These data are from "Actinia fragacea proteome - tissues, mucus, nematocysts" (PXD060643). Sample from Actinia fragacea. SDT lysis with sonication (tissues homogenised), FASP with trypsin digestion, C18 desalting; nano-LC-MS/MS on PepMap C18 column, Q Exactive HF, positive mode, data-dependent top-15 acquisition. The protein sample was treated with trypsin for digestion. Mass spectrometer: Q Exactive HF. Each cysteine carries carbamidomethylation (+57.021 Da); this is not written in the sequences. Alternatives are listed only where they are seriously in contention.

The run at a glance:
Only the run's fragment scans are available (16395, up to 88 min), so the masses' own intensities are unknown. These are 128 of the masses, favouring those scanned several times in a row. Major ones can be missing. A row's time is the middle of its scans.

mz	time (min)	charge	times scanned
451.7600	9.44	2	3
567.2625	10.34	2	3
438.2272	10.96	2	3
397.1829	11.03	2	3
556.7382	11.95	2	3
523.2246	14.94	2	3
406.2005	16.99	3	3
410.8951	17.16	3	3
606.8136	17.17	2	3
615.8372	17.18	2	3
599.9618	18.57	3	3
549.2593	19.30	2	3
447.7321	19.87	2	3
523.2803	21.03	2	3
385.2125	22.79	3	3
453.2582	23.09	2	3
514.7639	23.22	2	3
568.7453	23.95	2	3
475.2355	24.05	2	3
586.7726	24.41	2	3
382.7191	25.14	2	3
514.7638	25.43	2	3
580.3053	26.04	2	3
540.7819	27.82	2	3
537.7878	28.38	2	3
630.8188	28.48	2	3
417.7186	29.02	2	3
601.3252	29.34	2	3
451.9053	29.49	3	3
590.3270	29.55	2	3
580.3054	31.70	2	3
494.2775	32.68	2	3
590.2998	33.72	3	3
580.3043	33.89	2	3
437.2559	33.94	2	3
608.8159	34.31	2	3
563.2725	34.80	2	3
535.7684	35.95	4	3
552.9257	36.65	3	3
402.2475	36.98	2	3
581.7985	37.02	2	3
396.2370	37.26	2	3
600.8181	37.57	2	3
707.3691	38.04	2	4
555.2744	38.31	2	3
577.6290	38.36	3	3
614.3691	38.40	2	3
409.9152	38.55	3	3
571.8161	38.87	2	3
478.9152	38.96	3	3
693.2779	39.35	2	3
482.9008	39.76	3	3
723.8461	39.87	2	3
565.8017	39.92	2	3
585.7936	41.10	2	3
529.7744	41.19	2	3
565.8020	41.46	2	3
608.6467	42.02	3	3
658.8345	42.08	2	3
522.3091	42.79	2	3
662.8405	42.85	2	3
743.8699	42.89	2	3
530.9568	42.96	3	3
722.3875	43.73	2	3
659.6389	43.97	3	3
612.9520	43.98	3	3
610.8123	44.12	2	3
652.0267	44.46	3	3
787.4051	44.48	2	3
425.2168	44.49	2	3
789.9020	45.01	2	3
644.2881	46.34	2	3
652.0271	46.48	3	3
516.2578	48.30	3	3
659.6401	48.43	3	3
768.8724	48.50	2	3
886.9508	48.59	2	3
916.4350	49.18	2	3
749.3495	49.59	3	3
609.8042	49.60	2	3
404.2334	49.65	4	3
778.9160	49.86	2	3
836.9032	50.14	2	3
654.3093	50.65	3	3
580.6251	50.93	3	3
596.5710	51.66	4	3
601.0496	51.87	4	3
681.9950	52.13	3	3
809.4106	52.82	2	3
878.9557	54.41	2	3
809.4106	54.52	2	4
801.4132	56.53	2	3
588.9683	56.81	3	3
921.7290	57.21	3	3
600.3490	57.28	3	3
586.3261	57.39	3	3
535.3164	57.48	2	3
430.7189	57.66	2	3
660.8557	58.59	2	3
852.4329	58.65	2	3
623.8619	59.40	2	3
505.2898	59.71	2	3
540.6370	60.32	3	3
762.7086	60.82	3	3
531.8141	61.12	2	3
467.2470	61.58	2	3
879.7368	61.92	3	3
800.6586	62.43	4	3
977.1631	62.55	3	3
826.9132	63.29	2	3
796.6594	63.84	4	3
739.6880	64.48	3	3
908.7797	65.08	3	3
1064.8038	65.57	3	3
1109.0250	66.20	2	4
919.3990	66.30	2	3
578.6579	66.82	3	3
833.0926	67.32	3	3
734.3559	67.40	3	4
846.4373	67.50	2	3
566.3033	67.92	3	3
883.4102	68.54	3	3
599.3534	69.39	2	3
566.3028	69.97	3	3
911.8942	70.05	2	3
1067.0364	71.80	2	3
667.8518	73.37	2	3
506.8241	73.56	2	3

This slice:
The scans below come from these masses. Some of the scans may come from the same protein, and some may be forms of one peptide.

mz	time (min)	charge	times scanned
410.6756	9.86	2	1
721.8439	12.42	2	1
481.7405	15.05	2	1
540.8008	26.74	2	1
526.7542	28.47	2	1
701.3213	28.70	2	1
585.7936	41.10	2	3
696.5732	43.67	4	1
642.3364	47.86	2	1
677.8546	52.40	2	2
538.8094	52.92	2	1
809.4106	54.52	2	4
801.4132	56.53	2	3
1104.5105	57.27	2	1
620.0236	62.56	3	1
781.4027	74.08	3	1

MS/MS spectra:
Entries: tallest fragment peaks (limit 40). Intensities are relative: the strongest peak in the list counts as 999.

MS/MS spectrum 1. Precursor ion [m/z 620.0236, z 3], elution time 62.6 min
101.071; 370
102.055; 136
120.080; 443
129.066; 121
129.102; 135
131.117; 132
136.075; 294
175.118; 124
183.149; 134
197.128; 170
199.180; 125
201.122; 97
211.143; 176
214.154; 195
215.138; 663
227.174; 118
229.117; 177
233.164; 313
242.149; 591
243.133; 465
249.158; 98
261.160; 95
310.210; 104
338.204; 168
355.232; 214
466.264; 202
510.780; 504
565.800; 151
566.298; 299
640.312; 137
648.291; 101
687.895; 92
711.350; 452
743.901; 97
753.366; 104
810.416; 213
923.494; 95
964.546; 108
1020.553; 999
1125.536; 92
Assignments:
m/z 175.118: y1 +R
m/z 640.312: y5
m/z 711.350: y6 +A
m/z 810.416: y7 +V
m/z 923.494: y8 +L
m/z 1020.553: y9 +P
m/z 510.780: y9++
m/z 687.895: y12++ +ILQ
m/z 243.133: b2 +EL
m/z 565.800: y10-H2O++
m/z 566.298: y10-NH3++
m/z 338.204: b3-H2O
m/z 466.264: b4-H2O
m/z 102.055: a1
m/z 215.138: a2
m/z 183.149: internal PL-CO
m/z 199.180: internal LI-CO
m/z 211.143: internal PL
m/z 214.154: internal IQ-CO
m/z 227.174: internal LI
m/z 242.149: internal IQ
m/z 310.210: internal PLV
m/z 355.232: internal LIQ
m/z 101.071: imm(Q)
Candidate: ELIQILQPLVAAHQER
Est. probability: 0.99

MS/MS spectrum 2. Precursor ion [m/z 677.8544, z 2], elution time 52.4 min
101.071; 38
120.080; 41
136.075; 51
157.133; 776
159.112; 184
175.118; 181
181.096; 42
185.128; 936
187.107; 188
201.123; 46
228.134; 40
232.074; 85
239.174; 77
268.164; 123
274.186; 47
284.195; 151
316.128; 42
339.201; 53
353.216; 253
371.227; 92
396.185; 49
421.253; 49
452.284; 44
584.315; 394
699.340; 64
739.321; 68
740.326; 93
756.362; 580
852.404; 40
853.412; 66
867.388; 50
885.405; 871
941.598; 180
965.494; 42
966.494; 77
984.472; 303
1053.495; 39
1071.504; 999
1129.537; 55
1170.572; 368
Assignments:
m/z 175.118: y1 +R
m/z 274.186: y2 +V
m/z 421.253: y3 +F
m/z 584.315: y4 +Y
m/z 699.340: y5 +D
m/z 756.362: y6 +G
m/z 885.405: y7 +E
m/z 984.472: y8 +V
m/z 1071.504: y9 +S
m/z 1170.572: y10 +V
m/z 185.128: b2 +AI
m/z 284.195: b3 +V
m/z 371.227: b4 +S
m/z 867.388: y7-H2O
m/z 1053.495: y9-H2O
m/z 353.216: b4-H2O
m/z 452.284: b5-H2O
m/z 157.133: a2
m/z 159.112: internal VS-CO
m/z 187.107: internal VS
m/z 120.080: imm(F)
m/z 136.075: imm(Y)
Candidate: AIVSVEGDYFVR
Est. probability: 0.99

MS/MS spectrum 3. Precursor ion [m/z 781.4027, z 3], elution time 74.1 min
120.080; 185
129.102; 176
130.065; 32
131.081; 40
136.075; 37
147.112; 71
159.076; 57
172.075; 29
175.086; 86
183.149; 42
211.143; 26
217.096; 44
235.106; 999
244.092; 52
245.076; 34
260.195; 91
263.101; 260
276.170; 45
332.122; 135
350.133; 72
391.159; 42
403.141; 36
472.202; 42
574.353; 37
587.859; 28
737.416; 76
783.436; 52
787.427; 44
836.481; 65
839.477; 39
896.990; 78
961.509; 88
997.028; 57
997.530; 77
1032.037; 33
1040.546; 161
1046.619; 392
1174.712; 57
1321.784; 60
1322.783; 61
Assignments:
m/z 147.112: y1 +K
m/z 260.195: y2 +L
m/z 574.353: y5 +SNI
m/z 737.416: y6 +Y
m/z 836.481: y7 +V
m/z 1046.619: y9 +PI
m/z 1174.712: y10 +K
m/z 587.859: y10++
m/z 1321.784: y11 +F
m/z 839.477: y14++ +LNE
m/z 896.990: y15++ +D
m/z 961.509: y16++ +E
m/z 997.028: y17++ +A
m/z 1040.546: y18++ +S
m/z 263.101: b2 +DF
m/z 350.133: b3 +S
m/z 129.102: y1-H2O
m/z 1032.037: y18-NH3++
m/z 332.122: b3-H2O
m/z 235.106: a2
m/z 131.081: internal SA-CO
m/z 159.076: internal SA
m/z 183.149: internal PI-CO
m/z 211.143: internal PI
m/z 244.092: internal NE
m/z 245.076: internal ED
m/z 276.170: internal FK
m/z 391.159: internal NEF
m/z 403.141: internal SAED
m/z 472.202: internal EDLN
m/z 120.080: imm(F)
m/z 136.075: imm(Y)
m/z 997.530: y17++ M+1
m/z 1322.783: y11 M+1
Candidate: DFSAEDLNEFKPIVYSNILK
Est. probability: 0.99

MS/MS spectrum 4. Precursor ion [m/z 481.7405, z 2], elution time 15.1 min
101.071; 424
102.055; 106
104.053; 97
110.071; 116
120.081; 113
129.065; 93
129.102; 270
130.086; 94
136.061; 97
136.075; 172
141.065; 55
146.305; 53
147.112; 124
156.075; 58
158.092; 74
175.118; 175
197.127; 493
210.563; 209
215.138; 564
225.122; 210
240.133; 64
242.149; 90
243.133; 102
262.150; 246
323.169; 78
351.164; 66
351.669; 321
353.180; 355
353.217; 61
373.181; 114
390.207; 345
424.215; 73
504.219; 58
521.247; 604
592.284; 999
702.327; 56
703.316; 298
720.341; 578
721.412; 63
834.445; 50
Assignments:
m/z 175.118: y1 +R
m/z 262.150: y2 +S
m/z 390.207: y3 +Q
m/z 521.247: y4 +M
m/z 592.284: y5 +A
m/z 720.341: y6 +Q
m/z 243.133: b2 +EL
m/z 158.092: y1-NH3
m/z 373.181: y3-NH3
m/z 504.219: y4-NH3
m/z 702.327: y6-H2O
m/z 703.316: y6-NH3
m/z 351.669: y6-H2O++
m/z 225.122: b2-H2O
m/z 353.180: b3-H2O
m/z 424.215: b4-H2O
m/z 102.055: a1
m/z 215.138: a2
m/z 242.149: internal LQ
m/z 101.071: imm(Q)
m/z 104.053: imm(M)
Candidate: ELQAMQSR
Est. probability: 0.99

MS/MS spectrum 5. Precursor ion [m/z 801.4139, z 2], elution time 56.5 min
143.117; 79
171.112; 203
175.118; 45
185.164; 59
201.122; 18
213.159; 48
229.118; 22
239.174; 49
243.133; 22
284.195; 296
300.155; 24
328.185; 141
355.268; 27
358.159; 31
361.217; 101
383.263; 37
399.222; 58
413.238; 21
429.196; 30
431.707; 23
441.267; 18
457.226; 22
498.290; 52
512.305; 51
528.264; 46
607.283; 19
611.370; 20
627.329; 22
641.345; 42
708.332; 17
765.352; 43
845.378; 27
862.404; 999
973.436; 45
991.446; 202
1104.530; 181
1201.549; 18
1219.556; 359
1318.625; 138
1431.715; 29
Assignments:
m/z 175.118: y1 +R
m/z 361.217: y3 +SV
m/z 607.283: y5 +MD
m/z 708.332: y6 +T
m/z 765.352: y7 +G
m/z 862.404: y8 +P
m/z 431.707: y8++
m/z 991.446: y9 +E
m/z 1104.530: y10 +L
m/z 1219.556: y11 +D
m/z 1318.625: y12 +V
m/z 1431.715: y13 +L
m/z 171.112: b2 +AV
m/z 284.195: b3 +L
m/z 383.263: b4 +V
m/z 498.290: b5 +D
m/z 611.370: b6 +L
m/z 845.378: y8-NH3
m/z 973.436: y9-H2O
m/z 1201.549: y11-H2O
m/z 143.117: a2
m/z 355.268: a4
m/z 185.164: internal VL-CO
m/z 201.122: internal DL-CO
m/z 213.159: internal VL
m/z 229.118: internal DL
m/z 243.133: internal LE
m/z 328.185: internal LVD
m/z 358.159: internal DLE
m/z 441.267: internal LVDL
m/z 457.226: internal VDLE
Candidate: AVLVDLEPGTMDSVR
Est. probability: 0.99

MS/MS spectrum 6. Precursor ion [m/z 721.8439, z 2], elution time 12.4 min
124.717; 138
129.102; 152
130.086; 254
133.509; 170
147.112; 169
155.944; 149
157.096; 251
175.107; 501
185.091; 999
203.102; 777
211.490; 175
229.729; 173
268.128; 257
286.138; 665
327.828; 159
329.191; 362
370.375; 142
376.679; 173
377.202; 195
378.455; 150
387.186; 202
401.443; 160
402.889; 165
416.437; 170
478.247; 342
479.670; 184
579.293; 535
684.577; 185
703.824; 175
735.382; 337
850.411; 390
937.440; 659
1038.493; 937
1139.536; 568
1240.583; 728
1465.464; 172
Assignments:
m/z 147.112: y1 +K
m/z 377.202: y3 +TE
m/z 478.247: y4 +T
m/z 579.293: y5 +T
m/z 735.382: y7 +GV
m/z 850.411: y8 +D
m/z 937.440: y9 +S
m/z 1038.493: y10 +T
m/z 1139.536: y11 +T
m/z 1240.583: y12 +T
m/z 203.102: b2 +TT
m/z 129.102: y1-H2O
m/z 130.086: y1-NH3
m/z 185.091: b2-H2O
m/z 286.138: b3-H2O
m/z 387.186: b4-H2O
m/z 175.107: a2
m/z 157.096: internal GV
Candidate: TTTTTSDGVTTTEK
Est. probability: 0.99

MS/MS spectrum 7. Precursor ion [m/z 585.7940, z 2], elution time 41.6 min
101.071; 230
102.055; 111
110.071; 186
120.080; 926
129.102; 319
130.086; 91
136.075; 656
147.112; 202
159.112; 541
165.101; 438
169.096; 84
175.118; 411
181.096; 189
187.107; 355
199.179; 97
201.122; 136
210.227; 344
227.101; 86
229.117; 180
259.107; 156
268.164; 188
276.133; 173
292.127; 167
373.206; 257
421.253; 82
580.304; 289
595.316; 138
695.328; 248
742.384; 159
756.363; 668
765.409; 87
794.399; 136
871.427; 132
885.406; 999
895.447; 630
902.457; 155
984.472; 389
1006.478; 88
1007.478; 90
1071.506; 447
Relative to scan 2, this peptide measures about 184.12 Da lighter. Recurring here: scan 2's y1, y3, y6, y7, y8 and y9. Shifted by that mass: that scan's b4 to 187.107 (b2 here).
Assignments:
m/z 175.118: y1 +R
m/z 421.253: y3 +FV
m/z 756.363: y6 +GDY
m/z 885.406: y7 +E
m/z 984.472: y8 +V
m/z 1071.506: y9 +S
m/z 187.107: b2 +VS
m/z 169.096: b2-H2O
m/z 268.164: b3-H2O
m/z 159.112: a2
m/z 201.122: internal VE-CO
m/z 229.117: internal VE
m/z 102.055: imm(E)
m/z 120.080: imm(F)
m/z 136.075: imm(Y)
Candidate: VSVEGDYFVR
Est. probability: 0.99

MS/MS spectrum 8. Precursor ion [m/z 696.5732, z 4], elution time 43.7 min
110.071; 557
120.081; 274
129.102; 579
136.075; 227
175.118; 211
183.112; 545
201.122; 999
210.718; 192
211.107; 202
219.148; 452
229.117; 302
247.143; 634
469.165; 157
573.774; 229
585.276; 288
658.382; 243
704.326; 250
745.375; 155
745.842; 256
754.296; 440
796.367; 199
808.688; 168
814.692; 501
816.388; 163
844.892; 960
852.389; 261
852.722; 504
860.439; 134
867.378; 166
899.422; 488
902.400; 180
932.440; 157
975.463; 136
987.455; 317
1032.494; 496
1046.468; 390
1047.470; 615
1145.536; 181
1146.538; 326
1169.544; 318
Assignments:
m/z 175.118: y1 +R
m/z 658.382: y5
m/z 860.439: y7 +SD
m/z 975.463: y8 +D
m/z 1032.494: y9 +G
m/z 1169.544: y10 +H
m/z 585.276: y10++
m/z 745.842: y13++ +GTY
m/z 796.367: y14++ +T
m/z 844.892: y15++ +P
m/z 902.400: y16++ +D
m/z 987.455: y18++ +GI
m/z 704.326: y19+++ +H
m/z 814.692: y22+++ +SDE
m/z 852.389: y23+++ +I
m/z 229.117: b2 +EV
m/z 867.378: b8
m/z 1047.470: y19-NH3++
m/z 211.107: b2-H2O
m/z 201.122: a2
m/z 469.165: internal SDEH
m/z 110.071: imm(H)
m/z 136.075: imm(Y)
m/z 852.722: y23+++ M+1
Candidate: EVISDEHGIDPTGTYHGDSDLQLER
Est. probability: 0.99

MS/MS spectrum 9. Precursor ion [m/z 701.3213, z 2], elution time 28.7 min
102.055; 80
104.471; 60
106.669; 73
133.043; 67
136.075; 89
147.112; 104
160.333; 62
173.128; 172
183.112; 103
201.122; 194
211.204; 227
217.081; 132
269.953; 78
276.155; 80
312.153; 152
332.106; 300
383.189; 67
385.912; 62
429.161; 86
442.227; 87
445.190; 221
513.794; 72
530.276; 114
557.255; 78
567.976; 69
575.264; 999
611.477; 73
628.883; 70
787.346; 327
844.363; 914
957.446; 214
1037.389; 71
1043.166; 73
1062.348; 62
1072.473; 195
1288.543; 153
Assignments:
m/z 147.112: y1 +K
m/z 276.155: y2 +E
m/z 575.264: y5 +PSD
m/z 787.346: y7 +PD
m/z 844.363: y8 +G
m/z 957.446: y9 +L
m/z 1072.473: y10 +D
m/z 1288.543: y12 +SE
m/z 201.122: b2 +LS
m/z 445.190: b4 +ED
m/z 557.255: y5-H2O
m/z 183.112: b2-H2O
m/z 312.153: b3-H2O
m/z 173.128: a2
m/z 217.081: internal SE
m/z 332.106: internal SED
m/z 383.189: internal DLGP
m/z 429.161: internal PSDE
m/z 102.055: imm(E)
Candidate: LSEDLGPDPSDEK
Est. probability: 0.99

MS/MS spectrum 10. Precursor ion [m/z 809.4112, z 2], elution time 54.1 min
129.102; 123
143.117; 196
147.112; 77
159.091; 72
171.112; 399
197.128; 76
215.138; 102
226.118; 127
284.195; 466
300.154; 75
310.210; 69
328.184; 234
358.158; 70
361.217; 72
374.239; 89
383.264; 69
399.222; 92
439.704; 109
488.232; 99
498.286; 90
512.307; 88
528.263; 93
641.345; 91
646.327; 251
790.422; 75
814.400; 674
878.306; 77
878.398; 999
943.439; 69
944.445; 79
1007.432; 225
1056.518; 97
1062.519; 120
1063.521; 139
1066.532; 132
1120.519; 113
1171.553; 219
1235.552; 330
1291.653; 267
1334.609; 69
Compared with scan 5, this peptide measures about 15.99 Da heavier. Recurring here: that scan's b2, b3, b4, b5 and y3. Shifted by that mass, divided by the ion's charge: scan 5's y8 to 878.398, y8++ to 439.704, y9 to 1007.432, y10 to 1120.519, y11 to 1235.552.
Assignments:
m/z 361.217: y3 +SVR
m/z 878.398: y8
m/z 439.704: y8++
m/z 1007.432: y9 +E
m/z 1120.519: y10 +L
m/z 1235.552: y11 +D
m/z 1334.609: y12 +V
m/z 171.112: b2 +AV
m/z 284.195: b3 +L
m/z 383.264: b4 +V
m/z 498.286: b5 +D
m/z 814.400: y8-CH4SO
m/z 943.439: y9-CH4SO
m/z 1056.518: y10-CH4SO
m/z 1171.553: y11-CH4SO
m/z 143.117: a2
m/z 328.184: internal LVD
m/z 358.158: internal DLE
m/z 944.445: y9-CH4SO M+1
Candidate: AVLVDLEPGTM[+15.9949]DSVR
Est. probability: 0.98

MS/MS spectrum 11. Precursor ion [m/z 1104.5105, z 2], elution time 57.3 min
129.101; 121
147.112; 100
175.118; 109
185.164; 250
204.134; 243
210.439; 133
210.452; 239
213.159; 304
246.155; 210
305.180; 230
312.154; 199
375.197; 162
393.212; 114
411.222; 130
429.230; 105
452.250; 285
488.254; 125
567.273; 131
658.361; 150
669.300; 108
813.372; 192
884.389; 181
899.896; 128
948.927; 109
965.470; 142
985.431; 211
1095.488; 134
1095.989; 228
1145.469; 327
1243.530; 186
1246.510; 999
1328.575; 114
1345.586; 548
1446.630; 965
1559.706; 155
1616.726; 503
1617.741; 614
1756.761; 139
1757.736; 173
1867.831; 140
Assignments:
m/z 175.118: y1 +R
m/z 246.155: y2 +A
m/z 375.197: y3 +E
m/z 669.300: y5 +YM
m/z 884.389: y7 +SQ
m/z 985.431: y8 +T
m/z 1145.469: y9 +C
m/z 1246.510: y10 +T
m/z 1345.586: y11 +V
m/z 1446.630: y12 +T
m/z 1559.706: y13 +L
m/z 1616.726: y14 +G
m/z 213.159: b2 +VL
m/z 429.230: b4 +ES
m/z 411.222: b4-H2O
m/z 185.164: a2
m/z 1095.989: precursor-NH3++
m/z 1617.741: y14 M+1
Candidate: VLESYGLTVTCTSQYMEAR
Est. probability: 0.90

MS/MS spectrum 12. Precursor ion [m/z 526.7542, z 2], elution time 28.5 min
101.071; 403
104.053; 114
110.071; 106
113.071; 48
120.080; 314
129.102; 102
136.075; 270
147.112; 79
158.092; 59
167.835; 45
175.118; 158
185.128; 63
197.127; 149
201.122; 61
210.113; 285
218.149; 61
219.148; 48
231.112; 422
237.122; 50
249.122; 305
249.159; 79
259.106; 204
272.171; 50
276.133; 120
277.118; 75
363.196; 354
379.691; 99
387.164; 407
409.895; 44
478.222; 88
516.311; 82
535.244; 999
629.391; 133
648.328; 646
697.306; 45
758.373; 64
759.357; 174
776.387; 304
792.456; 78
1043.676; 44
Assignments:
m/z 175.118: y1 +R
m/z 363.196: y3 +ST
m/z 478.222: y4 +D
m/z 535.244: y5 +G
m/z 648.328: y6 +L
m/z 776.387: y7 +Q
m/z 277.118: b2 +EF
m/z 158.092: y1-NH3
m/z 758.373: y7-H2O
m/z 759.357: y7-NH3
m/z 379.691: y7-H2O++
m/z 259.106: b2-H2O
m/z 387.164: b3-H2O
m/z 249.122: a2
m/z 276.133: internal FQ
m/z 101.071: imm(Q)
m/z 120.080: imm(F)
Candidate: EFQLGDSTR
Est. probability: 0.99

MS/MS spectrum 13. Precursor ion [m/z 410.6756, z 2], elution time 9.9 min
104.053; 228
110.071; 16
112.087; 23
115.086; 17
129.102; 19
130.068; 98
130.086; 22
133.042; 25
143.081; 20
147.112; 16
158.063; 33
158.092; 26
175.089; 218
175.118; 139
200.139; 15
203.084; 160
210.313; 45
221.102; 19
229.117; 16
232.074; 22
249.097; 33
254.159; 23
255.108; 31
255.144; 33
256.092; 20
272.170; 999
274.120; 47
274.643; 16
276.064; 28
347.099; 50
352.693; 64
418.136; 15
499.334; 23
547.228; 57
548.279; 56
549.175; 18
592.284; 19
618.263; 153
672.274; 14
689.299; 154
Assignments:
m/z 175.118: y1 +R
m/z 272.170: y2 +P
m/z 547.228: y4 +CD
m/z 618.263: y5 +A
m/z 689.299: y6 +A
m/z 203.084: b2 +MA
m/z 274.120: b3 +A
m/z 549.175: b5 +CD
m/z 158.092: y1-NH3
m/z 254.159: y2-H2O
m/z 255.144: y2-NH3
m/z 672.274: y6-NH3
m/z 175.089: a2
m/z 115.086: internal AA-CO
m/z 143.081: internal AA
m/z 232.074: internal AC
m/z 276.064: internal CD
m/z 347.099: internal ACD
m/z 418.136: internal AACD
m/z 104.053: imm(M)
m/z 112.087: imm(R-NH3)
m/z 133.042: imm(C(cam))
Candidate: MAACDPR
Est. probability: 0.98

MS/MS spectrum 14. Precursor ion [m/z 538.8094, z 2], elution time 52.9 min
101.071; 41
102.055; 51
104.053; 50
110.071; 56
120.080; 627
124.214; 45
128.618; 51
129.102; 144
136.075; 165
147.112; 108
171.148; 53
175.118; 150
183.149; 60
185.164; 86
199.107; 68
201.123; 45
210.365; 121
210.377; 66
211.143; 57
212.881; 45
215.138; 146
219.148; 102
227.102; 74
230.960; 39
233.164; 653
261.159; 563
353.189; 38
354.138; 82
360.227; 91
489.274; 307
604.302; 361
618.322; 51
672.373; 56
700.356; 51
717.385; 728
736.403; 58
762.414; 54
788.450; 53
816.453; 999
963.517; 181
Assignments: none
Candidate: not identified

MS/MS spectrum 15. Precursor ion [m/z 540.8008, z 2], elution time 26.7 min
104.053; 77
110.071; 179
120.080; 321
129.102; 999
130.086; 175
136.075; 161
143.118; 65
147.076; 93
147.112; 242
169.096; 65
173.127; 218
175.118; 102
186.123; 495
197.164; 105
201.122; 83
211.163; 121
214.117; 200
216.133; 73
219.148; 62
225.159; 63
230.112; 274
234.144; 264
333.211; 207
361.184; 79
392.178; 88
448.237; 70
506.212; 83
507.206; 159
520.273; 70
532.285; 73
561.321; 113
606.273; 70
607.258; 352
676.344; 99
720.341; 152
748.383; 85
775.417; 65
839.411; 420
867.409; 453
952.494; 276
Assignments:
m/z 147.112: y1 +K
m/z 234.144: y2 +S
m/z 333.211: y3 +V
m/z 448.237: y4 +D
m/z 561.321: y5 +I
m/z 676.344: y6 +D
m/z 839.411: y7 +Y
m/z 952.494: y8 +L
m/z 520.273: b4
m/z 748.383: b6 +ID
m/z 129.102: y1-H2O
m/z 130.086: y1-NH3
m/z 216.133: y2-H2O
m/z 225.159: b2-NH3
m/z 532.285: precursor-NH3++
m/z 392.178: internal LYD
m/z 507.206: internal YDID
m/z 136.075: imm(Y)
Candidate: KLYDIDVSK
Est. probability: 0.99

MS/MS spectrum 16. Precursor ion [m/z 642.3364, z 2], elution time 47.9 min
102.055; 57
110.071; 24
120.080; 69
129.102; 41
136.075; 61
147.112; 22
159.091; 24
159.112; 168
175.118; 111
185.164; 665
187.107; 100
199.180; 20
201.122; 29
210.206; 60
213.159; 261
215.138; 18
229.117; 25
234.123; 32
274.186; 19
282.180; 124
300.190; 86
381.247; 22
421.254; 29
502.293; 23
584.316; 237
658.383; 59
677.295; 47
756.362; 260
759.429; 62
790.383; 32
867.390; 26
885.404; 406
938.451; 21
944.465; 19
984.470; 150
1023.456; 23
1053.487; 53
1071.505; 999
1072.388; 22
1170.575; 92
Relative to scan 2, the neutral mass is about 71.04 Da lighter. Recurring here: scan 2's y2, y3, y4, y6, y7, y8, y9 and y10. Shifted by that mass: scan 2's b3 to 213.159 (b2 here), b4 to 300.190 (b3 here).
Assignments:
m/z 175.118: y1 +R
m/z 274.186: y2 +V
m/z 421.254: y3 +F
m/z 584.316: y4 +Y
m/z 756.362: y6 +GD
m/z 885.404: y7 +E
m/z 984.470: y8 +V
m/z 1071.505: y9 +S
m/z 1170.575: y10 +V
m/z 213.159: b2 +IV
m/z 300.190: b3 +S
m/z 867.390: y7-H2O
m/z 1053.487: y9-H2O
m/z 282.180: b3-H2O
m/z 381.247: b4-H2O
m/z 185.164: a2
m/z 159.112: internal VS-CO
m/z 187.107: internal VS
m/z 201.122: internal VE-CO
m/z 229.117: internal VE
m/z 102.055: imm(E)
m/z 120.080: imm(F)
m/z 136.075: imm(Y)
Candidate: IVSVEGDYFVR
Est. probability: 0.99

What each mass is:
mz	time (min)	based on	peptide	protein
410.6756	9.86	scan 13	MAACDPR	Tubulin beta chain (A0A6P8IPW0)
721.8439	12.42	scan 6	TTTTTSDGVTTTEK	Microtubule-associated protein 1B-like (A0A6P8IAZ9)
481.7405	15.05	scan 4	ELQAMQSR	Ribosome-binding protein 1-like (A0A6P8IH09)
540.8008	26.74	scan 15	KLYDIDVSK	60S ribosomal protein L23a-like (A0A6P8H086)
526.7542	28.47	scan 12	EFQLGDSTR	Guanine nucleotide-binding protein subunit alpha-12-like (A0A6P8I5V9)
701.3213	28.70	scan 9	LSEDLGPDPSDEK	Citrate synthase (A0A6P8HZ75)
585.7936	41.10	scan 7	VSVEGDYFVR	Uncharacterized protein LOC116296661 (A0A6P8I7A6)
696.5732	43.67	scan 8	EVISDEHGIDPTGTYHGDSDLQLER	Tubulin beta chain (A0A6P8IPW0)
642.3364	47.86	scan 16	IVSVEGDYFVR	Uncharacterized protein LOC116296661 (A0A6P8I7A6)
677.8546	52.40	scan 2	AIVSVEGDYFVR	Uncharacterized protein LOC116296661 (A0A6P8I7A6)
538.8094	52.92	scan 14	unassigned	-
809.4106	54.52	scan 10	AVLVDLEPGTM[+15.9949]DSVR	Tubulin beta chain (A0A6P8IPW0)
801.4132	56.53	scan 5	AVLVDLEPGTMDSVR	Tubulin beta chain (A0A6P8IPW0)
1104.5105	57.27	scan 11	VLESYGLTVTCTSQYMEAR	ZP domain-containing protein-like (A0A6P8H8V9)
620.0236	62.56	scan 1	ELIQILQPLVAAHQER	Tryptophan--tRNA ligase, cytoplasmic (A0A6P8HN31)
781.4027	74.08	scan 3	DFSAEDLNEFKPIVYSNILK	Guanine nucleotide-binding protein subunit alpha-12-like (A0A6P8I5V9)

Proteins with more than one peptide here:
- Scans 2, 7 and 16: 3 peptides of Uncharacterized protein LOC116296661 (LOC116296661, A0A6P8I7A6, Actinia tenebrosa). These scans cover residues 91-102 of its 104 residues.
- Scans 3 and 12: 2 peptides of Guanine nucleotide-binding protein subunit alpha-12-like (LOC116298423, A0A6P8I5V9, Actinia tenebrosa). These scans cover residues 63-82 and 149-157 of its 358 residues.
- Scans 5, 8, 10 and 13: 3 peptides of Tubulin beta chain (LOC116303497, A0A6P8IPW0, Actinia tenebrosa). These scans cover residues 22-46, 63-77 and 300-306 of its 447 residues.